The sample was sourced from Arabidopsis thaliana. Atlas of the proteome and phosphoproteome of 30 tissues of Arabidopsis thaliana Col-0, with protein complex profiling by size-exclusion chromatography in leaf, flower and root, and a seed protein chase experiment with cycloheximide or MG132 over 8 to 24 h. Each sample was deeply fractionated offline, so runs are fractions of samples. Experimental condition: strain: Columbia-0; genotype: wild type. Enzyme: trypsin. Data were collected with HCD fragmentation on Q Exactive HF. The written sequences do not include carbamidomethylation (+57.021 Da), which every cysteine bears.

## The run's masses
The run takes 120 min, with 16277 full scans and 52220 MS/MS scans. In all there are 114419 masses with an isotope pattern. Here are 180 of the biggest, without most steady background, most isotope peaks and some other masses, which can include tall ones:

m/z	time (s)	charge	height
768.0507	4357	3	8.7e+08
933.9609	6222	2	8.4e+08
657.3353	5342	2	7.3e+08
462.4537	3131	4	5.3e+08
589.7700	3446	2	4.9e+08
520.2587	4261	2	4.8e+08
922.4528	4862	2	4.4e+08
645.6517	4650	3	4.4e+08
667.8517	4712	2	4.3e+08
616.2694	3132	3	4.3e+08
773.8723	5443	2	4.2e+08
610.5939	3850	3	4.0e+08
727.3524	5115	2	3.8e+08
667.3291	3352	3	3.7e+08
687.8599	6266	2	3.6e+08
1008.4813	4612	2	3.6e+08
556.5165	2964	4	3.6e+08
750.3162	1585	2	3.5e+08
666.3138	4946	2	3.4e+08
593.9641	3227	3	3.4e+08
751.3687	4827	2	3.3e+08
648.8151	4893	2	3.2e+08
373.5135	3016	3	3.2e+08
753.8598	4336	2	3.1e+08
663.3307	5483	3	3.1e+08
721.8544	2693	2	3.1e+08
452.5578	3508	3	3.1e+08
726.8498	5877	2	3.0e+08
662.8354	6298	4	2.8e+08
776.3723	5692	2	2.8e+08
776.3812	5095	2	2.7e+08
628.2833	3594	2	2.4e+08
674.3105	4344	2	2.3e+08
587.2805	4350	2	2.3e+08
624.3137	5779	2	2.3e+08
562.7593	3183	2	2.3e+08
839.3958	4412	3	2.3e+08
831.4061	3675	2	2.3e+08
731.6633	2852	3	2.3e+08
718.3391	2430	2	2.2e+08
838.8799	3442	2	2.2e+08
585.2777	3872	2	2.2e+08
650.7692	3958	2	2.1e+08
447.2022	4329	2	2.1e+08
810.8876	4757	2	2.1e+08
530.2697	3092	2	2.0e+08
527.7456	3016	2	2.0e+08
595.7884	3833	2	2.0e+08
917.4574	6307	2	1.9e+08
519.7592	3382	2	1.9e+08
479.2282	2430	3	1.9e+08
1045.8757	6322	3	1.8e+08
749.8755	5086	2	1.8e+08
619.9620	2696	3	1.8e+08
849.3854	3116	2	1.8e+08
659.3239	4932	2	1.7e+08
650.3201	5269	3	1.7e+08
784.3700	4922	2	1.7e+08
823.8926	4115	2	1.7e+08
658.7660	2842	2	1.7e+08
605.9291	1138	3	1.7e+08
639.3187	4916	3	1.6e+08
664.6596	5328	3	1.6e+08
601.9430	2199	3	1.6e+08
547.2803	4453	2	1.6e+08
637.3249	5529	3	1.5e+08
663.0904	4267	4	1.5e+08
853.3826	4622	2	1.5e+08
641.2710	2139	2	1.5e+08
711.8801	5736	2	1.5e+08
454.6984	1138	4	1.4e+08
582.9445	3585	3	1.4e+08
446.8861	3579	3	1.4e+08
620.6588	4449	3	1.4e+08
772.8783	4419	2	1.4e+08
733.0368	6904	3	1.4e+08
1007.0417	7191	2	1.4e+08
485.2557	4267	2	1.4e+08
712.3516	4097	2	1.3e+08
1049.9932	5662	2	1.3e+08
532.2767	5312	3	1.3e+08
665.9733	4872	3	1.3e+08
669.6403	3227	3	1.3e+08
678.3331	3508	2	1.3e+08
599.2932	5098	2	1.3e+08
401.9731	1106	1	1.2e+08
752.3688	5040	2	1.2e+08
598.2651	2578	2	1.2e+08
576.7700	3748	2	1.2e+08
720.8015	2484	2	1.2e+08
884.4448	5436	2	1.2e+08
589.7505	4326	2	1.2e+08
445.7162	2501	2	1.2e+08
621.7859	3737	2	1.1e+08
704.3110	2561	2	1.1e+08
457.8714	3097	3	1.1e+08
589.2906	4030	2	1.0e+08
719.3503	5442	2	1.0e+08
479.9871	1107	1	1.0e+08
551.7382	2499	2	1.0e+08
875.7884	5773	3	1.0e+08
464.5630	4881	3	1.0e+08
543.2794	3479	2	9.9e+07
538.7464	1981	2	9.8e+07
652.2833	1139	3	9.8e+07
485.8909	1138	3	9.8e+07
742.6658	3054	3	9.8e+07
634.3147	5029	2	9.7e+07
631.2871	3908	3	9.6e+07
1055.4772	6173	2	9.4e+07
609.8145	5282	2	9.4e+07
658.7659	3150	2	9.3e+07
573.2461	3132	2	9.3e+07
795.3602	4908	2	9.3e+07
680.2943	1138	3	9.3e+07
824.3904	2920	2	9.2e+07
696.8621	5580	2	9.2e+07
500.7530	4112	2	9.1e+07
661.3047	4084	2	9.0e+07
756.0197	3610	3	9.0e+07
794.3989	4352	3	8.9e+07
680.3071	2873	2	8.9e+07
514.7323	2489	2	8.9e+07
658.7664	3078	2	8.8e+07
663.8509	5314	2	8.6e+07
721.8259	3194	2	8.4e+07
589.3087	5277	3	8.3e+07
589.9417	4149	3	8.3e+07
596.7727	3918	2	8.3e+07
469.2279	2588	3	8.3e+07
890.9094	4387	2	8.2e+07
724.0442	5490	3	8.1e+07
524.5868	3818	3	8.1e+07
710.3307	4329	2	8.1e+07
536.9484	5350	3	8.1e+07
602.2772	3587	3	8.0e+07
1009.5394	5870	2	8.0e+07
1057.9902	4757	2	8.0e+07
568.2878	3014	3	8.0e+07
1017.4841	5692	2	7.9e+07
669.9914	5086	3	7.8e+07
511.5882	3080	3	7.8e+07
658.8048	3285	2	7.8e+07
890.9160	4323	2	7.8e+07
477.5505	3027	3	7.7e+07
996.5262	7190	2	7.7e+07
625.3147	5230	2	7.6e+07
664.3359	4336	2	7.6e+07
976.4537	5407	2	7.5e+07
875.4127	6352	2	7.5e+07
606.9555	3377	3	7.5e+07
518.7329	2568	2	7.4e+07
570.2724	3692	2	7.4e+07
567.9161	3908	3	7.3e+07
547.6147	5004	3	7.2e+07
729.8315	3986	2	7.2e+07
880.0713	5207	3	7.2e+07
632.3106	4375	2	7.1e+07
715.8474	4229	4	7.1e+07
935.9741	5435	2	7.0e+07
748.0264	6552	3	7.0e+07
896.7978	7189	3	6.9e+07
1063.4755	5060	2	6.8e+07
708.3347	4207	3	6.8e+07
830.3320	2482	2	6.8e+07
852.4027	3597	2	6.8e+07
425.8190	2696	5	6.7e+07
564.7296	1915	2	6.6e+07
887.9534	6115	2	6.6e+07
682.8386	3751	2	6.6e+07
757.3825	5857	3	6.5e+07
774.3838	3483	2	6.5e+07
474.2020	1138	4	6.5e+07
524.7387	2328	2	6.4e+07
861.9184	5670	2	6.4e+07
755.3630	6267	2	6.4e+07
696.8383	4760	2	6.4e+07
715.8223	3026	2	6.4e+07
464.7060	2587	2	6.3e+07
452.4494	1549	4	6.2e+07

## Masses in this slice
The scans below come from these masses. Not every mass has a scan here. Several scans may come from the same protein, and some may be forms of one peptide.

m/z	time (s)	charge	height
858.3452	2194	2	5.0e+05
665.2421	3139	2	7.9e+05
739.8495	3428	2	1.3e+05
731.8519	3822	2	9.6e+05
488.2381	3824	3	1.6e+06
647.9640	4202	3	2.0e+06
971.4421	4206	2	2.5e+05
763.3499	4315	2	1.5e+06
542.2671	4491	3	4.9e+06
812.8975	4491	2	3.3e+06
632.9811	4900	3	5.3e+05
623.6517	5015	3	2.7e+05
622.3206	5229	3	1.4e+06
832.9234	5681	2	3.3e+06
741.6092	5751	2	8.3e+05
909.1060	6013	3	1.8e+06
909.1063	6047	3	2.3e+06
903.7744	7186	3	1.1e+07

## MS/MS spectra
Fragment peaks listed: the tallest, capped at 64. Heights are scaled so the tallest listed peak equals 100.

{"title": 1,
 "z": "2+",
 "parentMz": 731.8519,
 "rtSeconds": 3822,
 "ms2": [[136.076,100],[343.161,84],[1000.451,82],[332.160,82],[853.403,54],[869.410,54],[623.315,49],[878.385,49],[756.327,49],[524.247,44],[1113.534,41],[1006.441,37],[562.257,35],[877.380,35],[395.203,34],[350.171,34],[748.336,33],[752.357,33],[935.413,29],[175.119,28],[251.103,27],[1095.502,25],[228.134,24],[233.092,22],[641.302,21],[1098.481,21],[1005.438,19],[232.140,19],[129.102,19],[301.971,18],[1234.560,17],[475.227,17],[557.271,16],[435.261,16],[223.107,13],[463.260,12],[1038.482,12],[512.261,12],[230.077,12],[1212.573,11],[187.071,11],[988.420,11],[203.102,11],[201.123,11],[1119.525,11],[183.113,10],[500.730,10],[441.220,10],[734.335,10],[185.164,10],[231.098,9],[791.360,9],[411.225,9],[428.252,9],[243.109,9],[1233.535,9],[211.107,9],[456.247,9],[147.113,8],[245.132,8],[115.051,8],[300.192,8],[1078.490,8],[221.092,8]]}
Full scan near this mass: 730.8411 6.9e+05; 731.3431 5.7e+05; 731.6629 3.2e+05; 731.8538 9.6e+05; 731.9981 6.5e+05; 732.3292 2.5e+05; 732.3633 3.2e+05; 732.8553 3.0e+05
Peak assignments: imm Y = 136.076, y1 = 175.119, a2 = 223.107, b2-H2O = 233.092, b2 = 251.103, internal SVI = 300.192, b3-H2O = 332.160, b3 = 350.171, a4 = 435.261, y3 = 441.220, b4 = 463.260, y8²⁺ = 500.730, y4 = 512.261, y9²⁺ = 557.271, y5 = 641.302, y6 = 756.327, y7 = 869.410, y8 = 1000.451, y9 = 1113.534
Leading candidate: YSVIMLDEAHER
Confidence: 65%
Not ruled out: YSVIMIDEAHER (prob. 35%)
Leucine and isoleucine cannot be told apart here.
Probably mixed in: KPESEYGSGYGGQTEVEYGR (3+, m/z 731.66): y2 = 232.140, y3 = 395.203, y4 = 524.247, y5 = 623.315, b6 = 734.335, y6 = 752.357, b7 = 791.360, y7 = 853.403, b8 = 878.385, b9 = 935.413, y9 = 1038.482, y10 = 1095.502, b10 = 1098.481

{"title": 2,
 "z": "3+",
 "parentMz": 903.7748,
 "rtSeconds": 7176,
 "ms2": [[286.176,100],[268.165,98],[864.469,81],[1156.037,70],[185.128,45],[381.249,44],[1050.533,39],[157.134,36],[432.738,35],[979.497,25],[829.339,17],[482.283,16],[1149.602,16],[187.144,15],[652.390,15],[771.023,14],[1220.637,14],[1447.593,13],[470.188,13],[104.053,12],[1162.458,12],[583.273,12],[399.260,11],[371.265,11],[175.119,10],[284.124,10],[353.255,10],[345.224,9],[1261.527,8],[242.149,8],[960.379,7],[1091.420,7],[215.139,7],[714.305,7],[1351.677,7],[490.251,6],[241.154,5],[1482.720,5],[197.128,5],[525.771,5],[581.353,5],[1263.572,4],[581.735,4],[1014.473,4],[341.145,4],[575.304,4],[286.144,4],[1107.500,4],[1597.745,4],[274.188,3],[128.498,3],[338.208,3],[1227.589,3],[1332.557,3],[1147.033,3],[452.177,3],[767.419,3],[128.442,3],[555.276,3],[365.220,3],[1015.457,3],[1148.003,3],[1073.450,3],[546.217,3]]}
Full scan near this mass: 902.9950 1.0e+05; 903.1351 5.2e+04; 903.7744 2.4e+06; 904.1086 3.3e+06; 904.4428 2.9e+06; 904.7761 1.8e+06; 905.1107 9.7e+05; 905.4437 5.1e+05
Peak assignments: imm M = 104.053, a2 = 157.134, y1 = 175.119, b2 = 185.128, internal IT-CO = 187.144, internal IT-H2O = 197.128, internal IT = 215.139, internal AVA = 242.149, b3-H2O = 268.165, y2 = 274.188, internal PGE = 284.124, b3 = 286.176, internal PGEG = 341.145, y3 = 345.224, a4 = 371.265, b4-H2O = 381.249, b4 = 399.260, y8²⁺ = 432.738, internal PGEGE = 470.188, y4 = 482.283, y9²⁺ = 490.251, y10²⁺ = 525.771, y11²⁺ = 575.304, y5 = 581.353, internal PGEGEI = 583.273, y6 = 652.390, y7 = 767.419, y8 = 864.469, y9 = 979.497, y19²⁺ = 1014.473, y10 = 1050.533, y21²⁺ = 1107.500, y22-H2O²⁺ = 1147.033, y11 = 1149.602, y22²⁺ = 1156.037, y12 = 1220.637, b12 = 1227.589, y13 = 1351.677, y14 = 1482.720, y15 = 1597.745
Leading candidate: AITLPGEGEIMDMMAVADPDAVHAVR
Confidence: 99%

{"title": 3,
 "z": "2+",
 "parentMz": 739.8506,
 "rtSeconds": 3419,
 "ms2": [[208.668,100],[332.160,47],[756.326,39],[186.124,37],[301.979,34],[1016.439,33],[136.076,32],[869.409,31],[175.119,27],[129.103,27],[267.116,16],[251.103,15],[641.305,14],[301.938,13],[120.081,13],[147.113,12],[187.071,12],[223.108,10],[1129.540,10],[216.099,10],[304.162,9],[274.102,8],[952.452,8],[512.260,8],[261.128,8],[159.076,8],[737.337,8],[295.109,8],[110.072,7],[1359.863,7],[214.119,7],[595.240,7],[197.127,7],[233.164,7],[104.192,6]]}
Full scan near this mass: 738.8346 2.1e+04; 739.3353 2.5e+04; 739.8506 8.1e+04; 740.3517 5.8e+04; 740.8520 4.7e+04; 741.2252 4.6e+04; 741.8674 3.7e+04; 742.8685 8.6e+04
Peak assignments: imm H = 110.072, imm Y = 136.076, y1 = 175.119, a2 = 223.108, b2 = 251.103, internal IM[Oxidation] = 261.128, y2 = 304.162, b3-H2O = 332.160, y4 = 512.260, y5 = 641.305, y6 = 756.326, y7 = 869.409, y8-CH4SO = 952.452, y8 = 1016.439, y9 = 1129.540
Leading candidate: YSVIM[Oxidation]LDEAHER
Confidence: 65%
Not ruled out: YSVIM[Oxidation]IDEAHER (prob. 35%)
Leucine and isoleucine cannot be told apart here.

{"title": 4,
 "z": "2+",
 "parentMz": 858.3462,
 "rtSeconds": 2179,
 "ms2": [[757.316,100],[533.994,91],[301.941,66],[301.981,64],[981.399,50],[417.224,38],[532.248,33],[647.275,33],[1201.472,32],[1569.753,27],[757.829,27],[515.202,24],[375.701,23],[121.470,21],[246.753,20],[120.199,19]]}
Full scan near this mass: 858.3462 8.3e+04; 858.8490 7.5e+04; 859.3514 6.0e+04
Peak assignments: y4 = 417.224, b5 = 515.202, y5 = 532.248, y6 = 647.275, y15²⁺ = 757.316, y10 = 981.399, y12 = 1201.472
Leading candidate: SDPSQGYGGGYN[Deamidated]DGQGR
Confidence: 90%

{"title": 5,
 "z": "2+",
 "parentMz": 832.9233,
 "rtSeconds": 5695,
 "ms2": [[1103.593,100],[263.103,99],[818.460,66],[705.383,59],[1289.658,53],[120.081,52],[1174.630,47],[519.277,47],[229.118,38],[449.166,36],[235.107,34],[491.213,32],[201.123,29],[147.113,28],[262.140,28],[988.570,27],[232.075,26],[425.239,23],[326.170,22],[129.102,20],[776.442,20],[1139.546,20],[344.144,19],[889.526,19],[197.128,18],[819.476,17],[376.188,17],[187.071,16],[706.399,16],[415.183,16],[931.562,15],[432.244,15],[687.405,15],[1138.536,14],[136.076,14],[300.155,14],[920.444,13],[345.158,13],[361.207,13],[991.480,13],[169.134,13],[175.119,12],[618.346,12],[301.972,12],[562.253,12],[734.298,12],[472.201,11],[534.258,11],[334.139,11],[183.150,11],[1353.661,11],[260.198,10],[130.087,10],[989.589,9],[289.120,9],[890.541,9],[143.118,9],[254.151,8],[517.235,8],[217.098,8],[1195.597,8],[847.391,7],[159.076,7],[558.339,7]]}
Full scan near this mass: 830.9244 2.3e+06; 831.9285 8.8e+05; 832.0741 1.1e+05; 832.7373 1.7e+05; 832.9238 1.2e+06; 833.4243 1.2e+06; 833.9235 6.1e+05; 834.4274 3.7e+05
Peak assignments: imm F = 120.081, y1-H2O = 129.102, y1-NH3 = 130.087, y1 = 147.113, a2 = 235.107, y2 = 260.198, b2 = 263.103, internal VDE = 344.144, b5 = 562.253, b7 = 734.298, y8 = 931.562, y9 = 988.570, y10 = 1103.593
Leading candidate: FDKNGDGKISVDELK
Confidence: 20%
Not ruled out: FDKNGDGIKSVDELK (prob. 5%)
These differ by one swap of neighbours.

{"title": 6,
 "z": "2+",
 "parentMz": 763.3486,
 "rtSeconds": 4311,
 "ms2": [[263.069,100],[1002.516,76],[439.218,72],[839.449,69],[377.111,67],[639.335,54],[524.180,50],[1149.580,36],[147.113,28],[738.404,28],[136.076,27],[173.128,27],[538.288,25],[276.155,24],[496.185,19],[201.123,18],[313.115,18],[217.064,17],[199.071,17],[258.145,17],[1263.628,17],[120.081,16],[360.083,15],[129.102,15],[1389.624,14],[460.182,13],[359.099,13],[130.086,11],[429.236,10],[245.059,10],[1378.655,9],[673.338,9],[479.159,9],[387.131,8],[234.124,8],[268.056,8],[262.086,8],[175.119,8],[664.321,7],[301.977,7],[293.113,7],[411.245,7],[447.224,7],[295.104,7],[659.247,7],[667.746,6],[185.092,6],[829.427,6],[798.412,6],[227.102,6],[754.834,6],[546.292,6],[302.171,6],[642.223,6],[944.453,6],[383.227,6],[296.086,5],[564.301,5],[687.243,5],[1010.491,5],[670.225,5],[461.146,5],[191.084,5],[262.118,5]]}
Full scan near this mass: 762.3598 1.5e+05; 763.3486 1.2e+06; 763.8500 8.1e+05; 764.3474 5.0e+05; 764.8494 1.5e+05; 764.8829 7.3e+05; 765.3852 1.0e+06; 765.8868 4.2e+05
Peak assignments: imm F = 120.081, y1-H2O = 129.102, y1-NH3 = 130.086, imm Y = 136.076, y1 = 147.113, internal TV-CO = 173.128, b2-CH4SO = 199.071, internal TV = 201.123, internal NF-CO = 234.124, b2-H2O = 245.059, y2-H2O = 258.145, internal NF = 262.118, b2 = 263.069, y2 = 276.155, internal YE = 293.113, internal TVT = 302.171, b3-CH4SO = 313.115, b3-H2O = 359.099, b3-NH3 = 360.083, b3 = 377.111, y3 = 439.218, b4-CH4SO = 460.182, a4 = 496.185, b4 = 524.180, y4 = 538.288, y5 = 639.335, a5 = 659.247, b5 = 687.243, y6 = 738.404, p-NH3²⁺ = 754.834, y7 = 839.449, y8 = 1002.516, y9 = 1149.580, y10 = 1263.628, y11 = 1378.655
Leading candidate: M[Oxidation]DNFYTVTVYEK
Confidence: 99%

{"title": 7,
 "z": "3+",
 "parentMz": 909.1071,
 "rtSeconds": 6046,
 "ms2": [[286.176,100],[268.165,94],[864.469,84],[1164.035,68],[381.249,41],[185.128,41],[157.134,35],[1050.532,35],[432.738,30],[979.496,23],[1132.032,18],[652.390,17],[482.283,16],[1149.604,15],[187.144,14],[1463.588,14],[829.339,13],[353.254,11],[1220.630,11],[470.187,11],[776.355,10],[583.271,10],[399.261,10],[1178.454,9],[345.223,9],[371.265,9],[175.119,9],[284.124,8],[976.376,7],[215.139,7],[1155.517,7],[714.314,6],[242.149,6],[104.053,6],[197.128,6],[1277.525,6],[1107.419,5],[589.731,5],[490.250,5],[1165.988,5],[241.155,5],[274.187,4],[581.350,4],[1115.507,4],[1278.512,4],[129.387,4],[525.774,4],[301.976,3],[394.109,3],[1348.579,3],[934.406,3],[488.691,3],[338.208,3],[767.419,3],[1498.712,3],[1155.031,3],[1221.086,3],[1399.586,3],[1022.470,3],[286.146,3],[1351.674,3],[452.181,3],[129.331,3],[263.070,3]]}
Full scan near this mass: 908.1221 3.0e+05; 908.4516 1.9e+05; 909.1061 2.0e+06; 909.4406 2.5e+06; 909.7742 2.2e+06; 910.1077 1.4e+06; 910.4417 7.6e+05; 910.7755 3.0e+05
Against scan 2, the neutral mass is about 16.00 Da heavier. Shared peaks include that scan's y8²⁺, y9, y9²⁺, y10, y10²⁺, y11, y12 and y13. Moved by the same mass, divided by the ion's charge: scan 2's y14 to 1498.712, y19²⁺ to 1022.470, y21²⁺ to 1115.507, y22²⁺ to 1164.035.
Peak assignments: imm M = 104.053, a2 = 157.134, y1 = 175.119, b2 = 185.128, internal IT-CO = 187.144, internal IT-H2O = 197.128, internal IT = 215.139, internal AVA = 242.149, internal DM[Oxidation] = 263.070, b3-H2O = 268.165, y2 = 274.187, internal PGE = 284.124, b3 = 286.176, y3 = 345.223, a4 = 371.265, b4-H2O = 381.249, internal MDM[Oxidation] = 394.109, b4 = 399.261, y8²⁺ = 432.738, internal PGEGE = 470.187, y4 = 482.283, y9²⁺ = 490.250, y10²⁺ = 525.774, y5 = 581.350, internal PGEGEI = 583.271, y6 = 652.390, y7 = 767.419, y8 = 864.469, y9 = 979.496, y19²⁺ = 1022.470, y10 = 1050.532, y21²⁺ = 1115.507, y22-CH4SO²⁺ = 1132.032, y11 = 1149.604, y22-H2O²⁺ = 1155.031, y22-NH3²⁺ = 1155.517, y22²⁺ = 1164.035, y12 = 1220.630, y13 = 1351.674, y14 = 1498.712
Leading candidate: AITLPGEGEIMDM[Oxidation]MAVADPDAVHAVR
Confidence: 85%
Not ruled out: AITLPGEGEIM[Oxidation]DMMAVADPDAVHAVR (prob. 5%); AITLPGEGEIMDMM[Oxidation]AVADPDAVHAVR (prob. 5%)
The peaks do not settle the modification site.

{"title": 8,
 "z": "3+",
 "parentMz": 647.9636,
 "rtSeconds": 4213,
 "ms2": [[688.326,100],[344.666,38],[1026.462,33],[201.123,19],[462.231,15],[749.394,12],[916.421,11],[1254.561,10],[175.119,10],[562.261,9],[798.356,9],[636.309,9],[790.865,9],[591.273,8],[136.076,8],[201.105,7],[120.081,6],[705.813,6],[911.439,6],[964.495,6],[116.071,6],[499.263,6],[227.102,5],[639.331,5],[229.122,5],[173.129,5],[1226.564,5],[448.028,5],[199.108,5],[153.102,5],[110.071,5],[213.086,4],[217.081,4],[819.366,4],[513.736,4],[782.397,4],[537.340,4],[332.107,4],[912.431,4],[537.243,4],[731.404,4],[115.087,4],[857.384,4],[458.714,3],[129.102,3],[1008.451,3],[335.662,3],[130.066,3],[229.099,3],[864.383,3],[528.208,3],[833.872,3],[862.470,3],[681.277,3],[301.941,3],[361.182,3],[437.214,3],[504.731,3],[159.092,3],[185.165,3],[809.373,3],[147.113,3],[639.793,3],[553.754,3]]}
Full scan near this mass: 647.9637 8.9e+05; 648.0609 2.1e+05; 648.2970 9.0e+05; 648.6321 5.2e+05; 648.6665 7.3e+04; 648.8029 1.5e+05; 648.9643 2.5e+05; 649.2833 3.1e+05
Peak assignments: imm W = 159.092, y1 = 175.119, internal PE-CO = 199.108, internal PM-CO = 201.105, a2 = 201.123, internal DP = 213.086, internal PE = 227.102, internal PM = 229.099, b2 = 229.122, y6-H2O²⁺ = 335.662, y6²⁺ = 344.666, y3 = 361.182, y8²⁺ = 458.714, y4 = 462.231, b4 = 499.263, b8-H2O²⁺ = 504.731, b8²⁺ = 513.736, internal PWED = 528.208, b9-NH3²⁺ = 553.754, b9²⁺ = 562.261, y5 = 591.273, y6 = 688.326, b6 = 782.397, y7 = 819.366, y14²⁺ = 857.384, b7 = 911.439, y8 = 916.421, b8-H2O = 1008.451, b8 = 1026.462, a10 = 1226.564, b10 = 1254.561
Leading candidate: DLNRPWEDPMPETGER
Confidence: 99%

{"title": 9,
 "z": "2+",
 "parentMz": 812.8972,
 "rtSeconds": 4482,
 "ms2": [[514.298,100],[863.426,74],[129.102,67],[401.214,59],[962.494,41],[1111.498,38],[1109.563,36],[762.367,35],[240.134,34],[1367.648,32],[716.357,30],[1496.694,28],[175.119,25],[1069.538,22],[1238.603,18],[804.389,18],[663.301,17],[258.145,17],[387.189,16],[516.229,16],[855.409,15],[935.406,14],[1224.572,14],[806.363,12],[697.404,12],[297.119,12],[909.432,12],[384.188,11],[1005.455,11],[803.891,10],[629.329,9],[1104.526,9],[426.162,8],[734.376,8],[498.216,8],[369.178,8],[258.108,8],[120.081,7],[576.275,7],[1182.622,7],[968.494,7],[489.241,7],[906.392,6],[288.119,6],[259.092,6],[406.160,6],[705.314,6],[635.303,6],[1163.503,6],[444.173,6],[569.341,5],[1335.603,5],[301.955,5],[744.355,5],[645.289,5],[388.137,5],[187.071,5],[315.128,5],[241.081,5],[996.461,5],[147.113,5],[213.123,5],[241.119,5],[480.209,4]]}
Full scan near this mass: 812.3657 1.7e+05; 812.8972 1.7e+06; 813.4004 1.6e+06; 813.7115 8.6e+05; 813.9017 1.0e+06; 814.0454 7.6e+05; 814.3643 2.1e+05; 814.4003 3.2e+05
Peak assignments: imm F = 120.081, y1 = 175.119, b2-H2O = 240.134, internal EE-H2O = 241.081, b2-NH3 = 241.119, b2 = 258.145, internal EE = 259.092, b3-H2O = 369.178, y3-NH3 = 384.188, b3 = 387.189, internal EEE = 388.137, y3 = 401.214, internal EEF = 406.160, b4-H2O = 498.216, y4 = 514.298, b4 = 516.229, y5 = 629.329, a5 = 635.303, b5-H2O = 645.289, b5 = 663.301, y6 = 716.357, a6 = 734.376, b6-H2O = 744.355, b6 = 762.367, p-H2O²⁺ = 803.891, p-NH3²⁺ = 804.389, y7 = 863.426, b7 = 909.432, y8 = 962.494, b8 = 996.461, y9 = 1109.563, b9 = 1111.498, b10 = 1224.572, y10 = 1238.603, y11 = 1367.648, y12 = 1496.694
Leading candidate: KEEEFVFSDIPER
Confidence: 99%

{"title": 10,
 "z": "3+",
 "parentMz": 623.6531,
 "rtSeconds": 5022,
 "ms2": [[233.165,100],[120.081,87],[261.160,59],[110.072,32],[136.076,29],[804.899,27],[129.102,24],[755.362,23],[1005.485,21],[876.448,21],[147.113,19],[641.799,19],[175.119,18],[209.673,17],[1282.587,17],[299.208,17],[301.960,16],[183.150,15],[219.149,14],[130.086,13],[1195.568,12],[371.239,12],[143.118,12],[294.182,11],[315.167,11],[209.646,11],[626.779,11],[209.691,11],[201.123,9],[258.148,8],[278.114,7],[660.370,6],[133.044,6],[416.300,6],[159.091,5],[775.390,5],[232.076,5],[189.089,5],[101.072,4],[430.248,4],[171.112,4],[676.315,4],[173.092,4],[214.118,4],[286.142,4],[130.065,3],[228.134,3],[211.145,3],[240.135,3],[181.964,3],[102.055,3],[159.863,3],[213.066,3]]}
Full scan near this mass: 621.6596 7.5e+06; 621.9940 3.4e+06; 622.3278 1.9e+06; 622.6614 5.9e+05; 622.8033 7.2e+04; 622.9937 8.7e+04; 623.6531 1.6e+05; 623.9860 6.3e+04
Peak assignments: imm E = 102.055, imm F = 120.081, internal GI-CO = 143.118, imm W = 159.091, internal GI = 171.112, y1 = 175.119, internal IS = 201.123, internal VGG = 214.118, internal GGI = 228.134, a2 = 233.165, b2 = 261.160, internal SW[Trp->Kynurenin] = 278.114, internal GGIS = 315.167, y3 = 416.300, y10²⁺ = 641.799, y5 = 660.370, y13²⁺ = 755.362, y6 = 775.390, y14²⁺ = 804.899, y7 = 876.448, y8 = 1005.485, y9 = 1195.568, y10 = 1282.587
Leading candidate: LFVGGISW[Trp->Kynurenin]ETDEDKLR
Confidence: 90%

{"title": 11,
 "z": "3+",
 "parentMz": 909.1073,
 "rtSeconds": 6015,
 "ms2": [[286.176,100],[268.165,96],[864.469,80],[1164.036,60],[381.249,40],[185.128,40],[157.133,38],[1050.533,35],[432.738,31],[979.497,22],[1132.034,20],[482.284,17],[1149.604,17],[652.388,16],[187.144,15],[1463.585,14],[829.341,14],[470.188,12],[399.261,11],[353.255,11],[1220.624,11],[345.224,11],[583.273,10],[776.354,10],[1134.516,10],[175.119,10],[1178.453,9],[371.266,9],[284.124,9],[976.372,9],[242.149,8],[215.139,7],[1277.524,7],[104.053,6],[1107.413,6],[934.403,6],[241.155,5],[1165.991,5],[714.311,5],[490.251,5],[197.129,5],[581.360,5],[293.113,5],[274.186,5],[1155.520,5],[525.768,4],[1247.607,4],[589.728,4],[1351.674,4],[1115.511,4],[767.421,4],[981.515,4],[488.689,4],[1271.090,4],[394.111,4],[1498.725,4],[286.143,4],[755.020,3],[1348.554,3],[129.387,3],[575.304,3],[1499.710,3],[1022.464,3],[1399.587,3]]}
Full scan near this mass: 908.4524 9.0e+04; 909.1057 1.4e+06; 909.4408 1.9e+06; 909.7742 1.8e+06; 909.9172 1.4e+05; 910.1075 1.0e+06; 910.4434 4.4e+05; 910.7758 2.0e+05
Same precursor as scan 7. Recurring here: scan 7's y10²⁺, y11, y12, y13, y14, y19²⁺, y21²⁺ and y22²⁺.
Peak assignments: imm M = 104.053, a2 = 157.133, y1 = 175.119, b2 = 185.128, internal IT-CO = 187.144, internal IT-H2O = 197.129, internal IT = 215.139, internal AVA = 242.149, b3-H2O = 268.165, y2 = 274.186, internal PGE = 284.124, b3 = 286.176, y3 = 345.224, a4 = 371.266, b4-H2O = 381.249, internal MDM[Oxidation] = 394.111, b4 = 399.261, y8²⁺ = 432.738, internal PGEGE = 470.188, y4 = 482.284, y9²⁺ = 490.251, y10²⁺ = 525.768, y11²⁺ = 575.304, y5 = 581.360, internal PGEGEI = 583.273, y6 = 652.388, y7 = 767.421, y8 = 864.469, y9 = 979.497, b10 = 981.515, y19²⁺ = 1022.464, y10 = 1050.533, y21²⁺ = 1115.511, y22-CH4SO²⁺ = 1132.034, y11 = 1149.604, y22-NH3²⁺ = 1155.520, y22²⁺ = 1164.036, y12 = 1220.624, y24²⁺ = 1271.090, y13 = 1351.674, y14 = 1498.725
Leading candidate: AITLPGEGEIMDM[Oxidation]MAVADPDAVHAVR
Confidence: 75%
Not ruled out: AITLPGEGEIM[Oxidation]DMMAVADPDAVHAVR (prob. 20%)
The peaks do not settle the modification site.

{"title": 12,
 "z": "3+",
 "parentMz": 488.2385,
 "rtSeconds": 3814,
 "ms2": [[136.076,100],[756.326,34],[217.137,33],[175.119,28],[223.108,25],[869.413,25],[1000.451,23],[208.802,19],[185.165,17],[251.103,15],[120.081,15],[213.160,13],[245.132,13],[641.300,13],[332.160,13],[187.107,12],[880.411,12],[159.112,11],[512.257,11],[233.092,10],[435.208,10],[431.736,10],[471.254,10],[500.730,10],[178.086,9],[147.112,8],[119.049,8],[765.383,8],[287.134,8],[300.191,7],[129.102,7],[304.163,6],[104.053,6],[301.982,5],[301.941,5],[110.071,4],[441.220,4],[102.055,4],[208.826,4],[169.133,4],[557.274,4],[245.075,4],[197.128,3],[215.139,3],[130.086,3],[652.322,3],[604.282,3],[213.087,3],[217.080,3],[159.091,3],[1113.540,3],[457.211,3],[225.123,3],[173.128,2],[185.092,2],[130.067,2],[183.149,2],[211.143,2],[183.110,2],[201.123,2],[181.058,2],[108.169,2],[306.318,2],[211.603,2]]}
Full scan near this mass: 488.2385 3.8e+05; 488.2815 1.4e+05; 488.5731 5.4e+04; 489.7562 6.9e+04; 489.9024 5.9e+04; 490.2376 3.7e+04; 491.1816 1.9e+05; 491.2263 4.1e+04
Peak assignments: imm E = 102.055, imm M = 104.053, imm H = 110.071, imm Y = 136.076, internal SV-CO = 159.112, y1 = 175.119, internal VI-CO = 185.165, internal SV = 187.107, internal VI = 213.160, internal DE-CO = 217.080, internal IM-CO = 217.137, a2 = 223.108, b2-H2O = 233.092, internal DE = 245.075, internal IM = 245.132, b2 = 251.103, y2-NH3 = 287.134, internal SVI = 300.191, y2 = 304.163, b3-H2O = 332.160, y7²⁺ = 435.208, y3 = 441.220, y8²⁺ = 500.730, y4 = 512.257, y9²⁺ = 557.274, y5 = 641.300, y6 = 756.326, y7 = 869.413, y8 = 1000.451, y9 = 1113.540
Leading candidate: YSVIMLDEAHER
Confidence: 65%
Not ruled out: YSVIMIDEAHER (prob. 35%)
Leucine and isoleucine cannot be told apart here.

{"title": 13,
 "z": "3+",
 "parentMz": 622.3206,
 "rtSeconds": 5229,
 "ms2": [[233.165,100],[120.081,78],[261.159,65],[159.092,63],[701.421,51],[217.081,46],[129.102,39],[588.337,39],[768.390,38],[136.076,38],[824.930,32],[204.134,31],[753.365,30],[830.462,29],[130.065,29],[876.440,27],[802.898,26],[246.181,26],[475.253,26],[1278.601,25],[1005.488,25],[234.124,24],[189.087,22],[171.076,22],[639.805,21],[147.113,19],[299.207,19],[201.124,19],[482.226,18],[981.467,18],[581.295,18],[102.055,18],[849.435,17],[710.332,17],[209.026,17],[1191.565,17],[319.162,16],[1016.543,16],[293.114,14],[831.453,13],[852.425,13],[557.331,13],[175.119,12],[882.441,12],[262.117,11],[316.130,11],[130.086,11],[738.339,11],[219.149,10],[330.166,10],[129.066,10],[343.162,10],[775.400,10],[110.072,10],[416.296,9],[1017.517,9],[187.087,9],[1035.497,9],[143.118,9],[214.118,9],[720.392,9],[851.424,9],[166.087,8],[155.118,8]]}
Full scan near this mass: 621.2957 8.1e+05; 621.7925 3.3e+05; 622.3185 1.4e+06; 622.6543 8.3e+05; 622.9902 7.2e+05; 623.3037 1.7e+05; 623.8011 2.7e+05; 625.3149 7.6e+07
Relative to scan 10, the neutral mass is about 4.00 Da lighter. Shared peaks include that scan's b2, y1, y3, y6, y7 and y8. Shifted by that mass, divided by the ion's charge: that scan's y9 to 1191.565, y10 to 1278.601, y10²⁺ to 639.805, y13²⁺ to 753.365, y14²⁺ to 802.898.
Peak assignments: imm E = 102.055, imm F = 120.081, imm W = 159.092, y1 = 175.119, internal VGG = 214.118, a2 = 233.165, b2 = 261.159, y3 = 416.296, y10²⁺ = 639.805, y13²⁺ = 753.365, y6 = 775.400, y14²⁺ = 802.898, y7 = 876.440, y8 = 1005.488, y9 = 1191.565, y10 = 1278.601
Leading candidate: LFVGGISWETDEDKLR
Confidence: 99%
Probably mixed in: VKETVYEWELLNDVK (3+, m/z 622.33): y1 = 147.113, y2 = 246.181, y4 = 475.253, b5 = 557.331, y5 = 588.337, y6 = 701.421, b6 = 720.392, y7 = 830.462, b7 = 849.435, y8 = 1016.543

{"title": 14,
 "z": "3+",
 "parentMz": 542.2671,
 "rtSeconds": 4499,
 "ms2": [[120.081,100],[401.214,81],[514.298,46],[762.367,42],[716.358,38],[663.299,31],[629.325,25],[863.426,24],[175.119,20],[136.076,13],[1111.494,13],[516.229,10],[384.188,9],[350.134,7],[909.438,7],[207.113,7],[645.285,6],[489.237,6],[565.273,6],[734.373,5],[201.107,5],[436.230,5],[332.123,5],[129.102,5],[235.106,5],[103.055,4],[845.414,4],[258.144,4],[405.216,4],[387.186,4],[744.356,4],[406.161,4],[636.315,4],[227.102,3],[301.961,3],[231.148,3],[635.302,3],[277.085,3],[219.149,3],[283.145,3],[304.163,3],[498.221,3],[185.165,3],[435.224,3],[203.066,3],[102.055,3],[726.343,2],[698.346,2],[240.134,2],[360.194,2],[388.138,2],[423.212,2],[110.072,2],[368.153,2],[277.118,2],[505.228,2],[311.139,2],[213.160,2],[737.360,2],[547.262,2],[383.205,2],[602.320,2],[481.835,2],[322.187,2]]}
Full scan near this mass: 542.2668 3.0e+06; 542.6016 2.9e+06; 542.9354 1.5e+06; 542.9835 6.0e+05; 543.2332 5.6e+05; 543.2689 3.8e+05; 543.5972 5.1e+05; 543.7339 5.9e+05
The same neutral mass as scan 9, in a different charge state and at about the same time. Recurring here: that scan's b7, b9, y1, y3, y4, y5, y6 and y7.
Peak assignments: imm E = 102.055, imm F = 120.081, y1 = 175.119, internal SD = 203.066, internal FS-CO = 207.113, internal PE = 227.102, internal FS = 235.106, b2-H2O = 240.134, b2 = 258.144, internal EF = 277.118, y2 = 304.163, internal FSD-H2O = 332.123, internal FSD = 350.134, y3-H2O = 383.205, y3-NH3 = 384.188, b3 = 387.186, internal EEE = 388.138, y3 = 401.214, internal EEF = 406.161, y7-H2O²⁺ = 423.212, b4-H2O = 498.221, internal EEFV = 505.228, y4 = 514.298, b4 = 516.229, y5 = 629.325, a5 = 635.302, b5-H2O = 645.285, b5 = 663.299, y6-H2O = 698.346, y6 = 716.358, a6 = 734.373, b6-H2O = 744.356, b6 = 762.367, y7-H2O = 845.414, y7 = 863.426, b7 = 909.438, b9 = 1111.494
Leading candidate: KEEEFVFSDIPER
Confidence: 99%

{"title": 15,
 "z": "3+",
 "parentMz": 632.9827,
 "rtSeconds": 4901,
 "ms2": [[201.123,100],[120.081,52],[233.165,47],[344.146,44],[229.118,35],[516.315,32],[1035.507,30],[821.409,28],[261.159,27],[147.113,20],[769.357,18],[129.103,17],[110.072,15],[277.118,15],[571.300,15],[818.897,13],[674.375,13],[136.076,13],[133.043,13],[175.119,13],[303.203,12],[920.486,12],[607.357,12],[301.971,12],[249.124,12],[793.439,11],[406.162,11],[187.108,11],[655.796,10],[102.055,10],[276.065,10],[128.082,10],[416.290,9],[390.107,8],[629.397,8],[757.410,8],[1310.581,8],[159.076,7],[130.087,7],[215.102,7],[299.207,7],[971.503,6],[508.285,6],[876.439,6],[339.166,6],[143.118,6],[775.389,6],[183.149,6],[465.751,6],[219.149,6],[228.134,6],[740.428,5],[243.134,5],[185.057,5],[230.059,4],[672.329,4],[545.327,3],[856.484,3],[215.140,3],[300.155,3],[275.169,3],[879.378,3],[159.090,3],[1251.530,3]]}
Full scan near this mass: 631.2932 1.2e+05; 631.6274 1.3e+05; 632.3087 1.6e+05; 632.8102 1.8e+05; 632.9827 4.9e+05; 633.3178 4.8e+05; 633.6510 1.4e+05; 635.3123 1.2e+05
Compared with scan 13, the neutral mass is about 31.99 Da heavier. Shared peaks include that scan's b2, y1, y3, y6 and y7. Moved by the same mass, divided by the ion's charge: that scan's y10 to 1310.581, y10²⁺ to 655.796, y13²⁺ to 769.357, y14²⁺ to 818.897.
Peak assignments: imm E = 102.055, imm F = 120.081, imm W = 159.090, y1 = 175.119, internal GGI = 228.134, a2 = 233.165, b2 = 261.159, y3 = 416.290, y10²⁺ = 655.796, b7 = 674.375, y13²⁺ = 769.357, y6 = 775.389, y14²⁺ = 818.897, y7 = 876.439, y10 = 1310.581
Leading candidate: LFVGGISW[Dioxidation]ETDEDKLR
Confidence: 85%

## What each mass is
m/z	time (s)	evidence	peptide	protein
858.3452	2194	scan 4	SDPSQGYGGGYN[Deamidated]DGQGR	RNP1
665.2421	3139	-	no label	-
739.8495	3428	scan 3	YSVIM[Oxidation]LDEAHER (I or L uncertain)	At3g26560 (or a close relative)
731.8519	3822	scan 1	YSVIMLDEAHER (I or L uncertain)	At3g26560 (or a close relative)
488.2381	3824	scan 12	YSVIMLDEAHER (I or L uncertain)	At3g26560 (or a close relative)
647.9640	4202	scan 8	DLNRPWEDPMPETGER	At3g26560
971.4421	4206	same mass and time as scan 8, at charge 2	DLNRPWEDPMPETGER	At3g26560
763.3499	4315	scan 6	M[Oxidation]DNFYTVTVYEK	MPA1
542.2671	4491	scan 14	KEEEFVFSDIPER	MPA1
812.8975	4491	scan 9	KEEEFVFSDIPER	MPA1
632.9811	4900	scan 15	LFVGGISW[Dioxidation]ETDEDKLR	RNP1
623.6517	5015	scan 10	LFVGGISW[Trp->Kynurenin]ETDEDKLR	RNP1
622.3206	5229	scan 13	LFVGGISWETDEDKLR	RNP1
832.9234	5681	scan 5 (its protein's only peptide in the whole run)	FDKNGDGKISVDELK (only a guess)	CML24, if the peptide is right (rests on one peptide)
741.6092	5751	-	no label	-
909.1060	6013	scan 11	AITLPGEGEIMDM[Oxidation]MAVADPDAVHAVR (site uncertain)	MPA1
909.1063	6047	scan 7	AITLPGEGEIMDM[Oxidation]MAVADPDAVHAVR (site uncertain)	MPA1
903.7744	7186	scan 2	AITLPGEGEIMDMMAVADPDAVHAVR	MPA1

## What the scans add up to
- Scans 1, 3, 8 and 12: 2 peptides of Probable pre-mRNA-splicing factor ATP-dependent RNA helicase DEAH5 (At3g26560, Q38953). These scans cover residues 455-470 and 629-640 of its 1168 residues. 1 of the peptides could also come from a close relative.
- Scans 2, 6, 7, 9, 11 and 14: 3 peptides of Puromycin-sensitive aminopeptidase (MPA1, Q8H0S9). These scans cover residues 376-387, 527-539 and 628-653 of its 883 residues.
- Scans 4, 10, 13 and 15: 2 peptides of Heterogeneous nuclear ribonucleoprotein 1 (RNP1, Q8W034). These scans cover residues 8-23 and 392-408 of its 411 residues.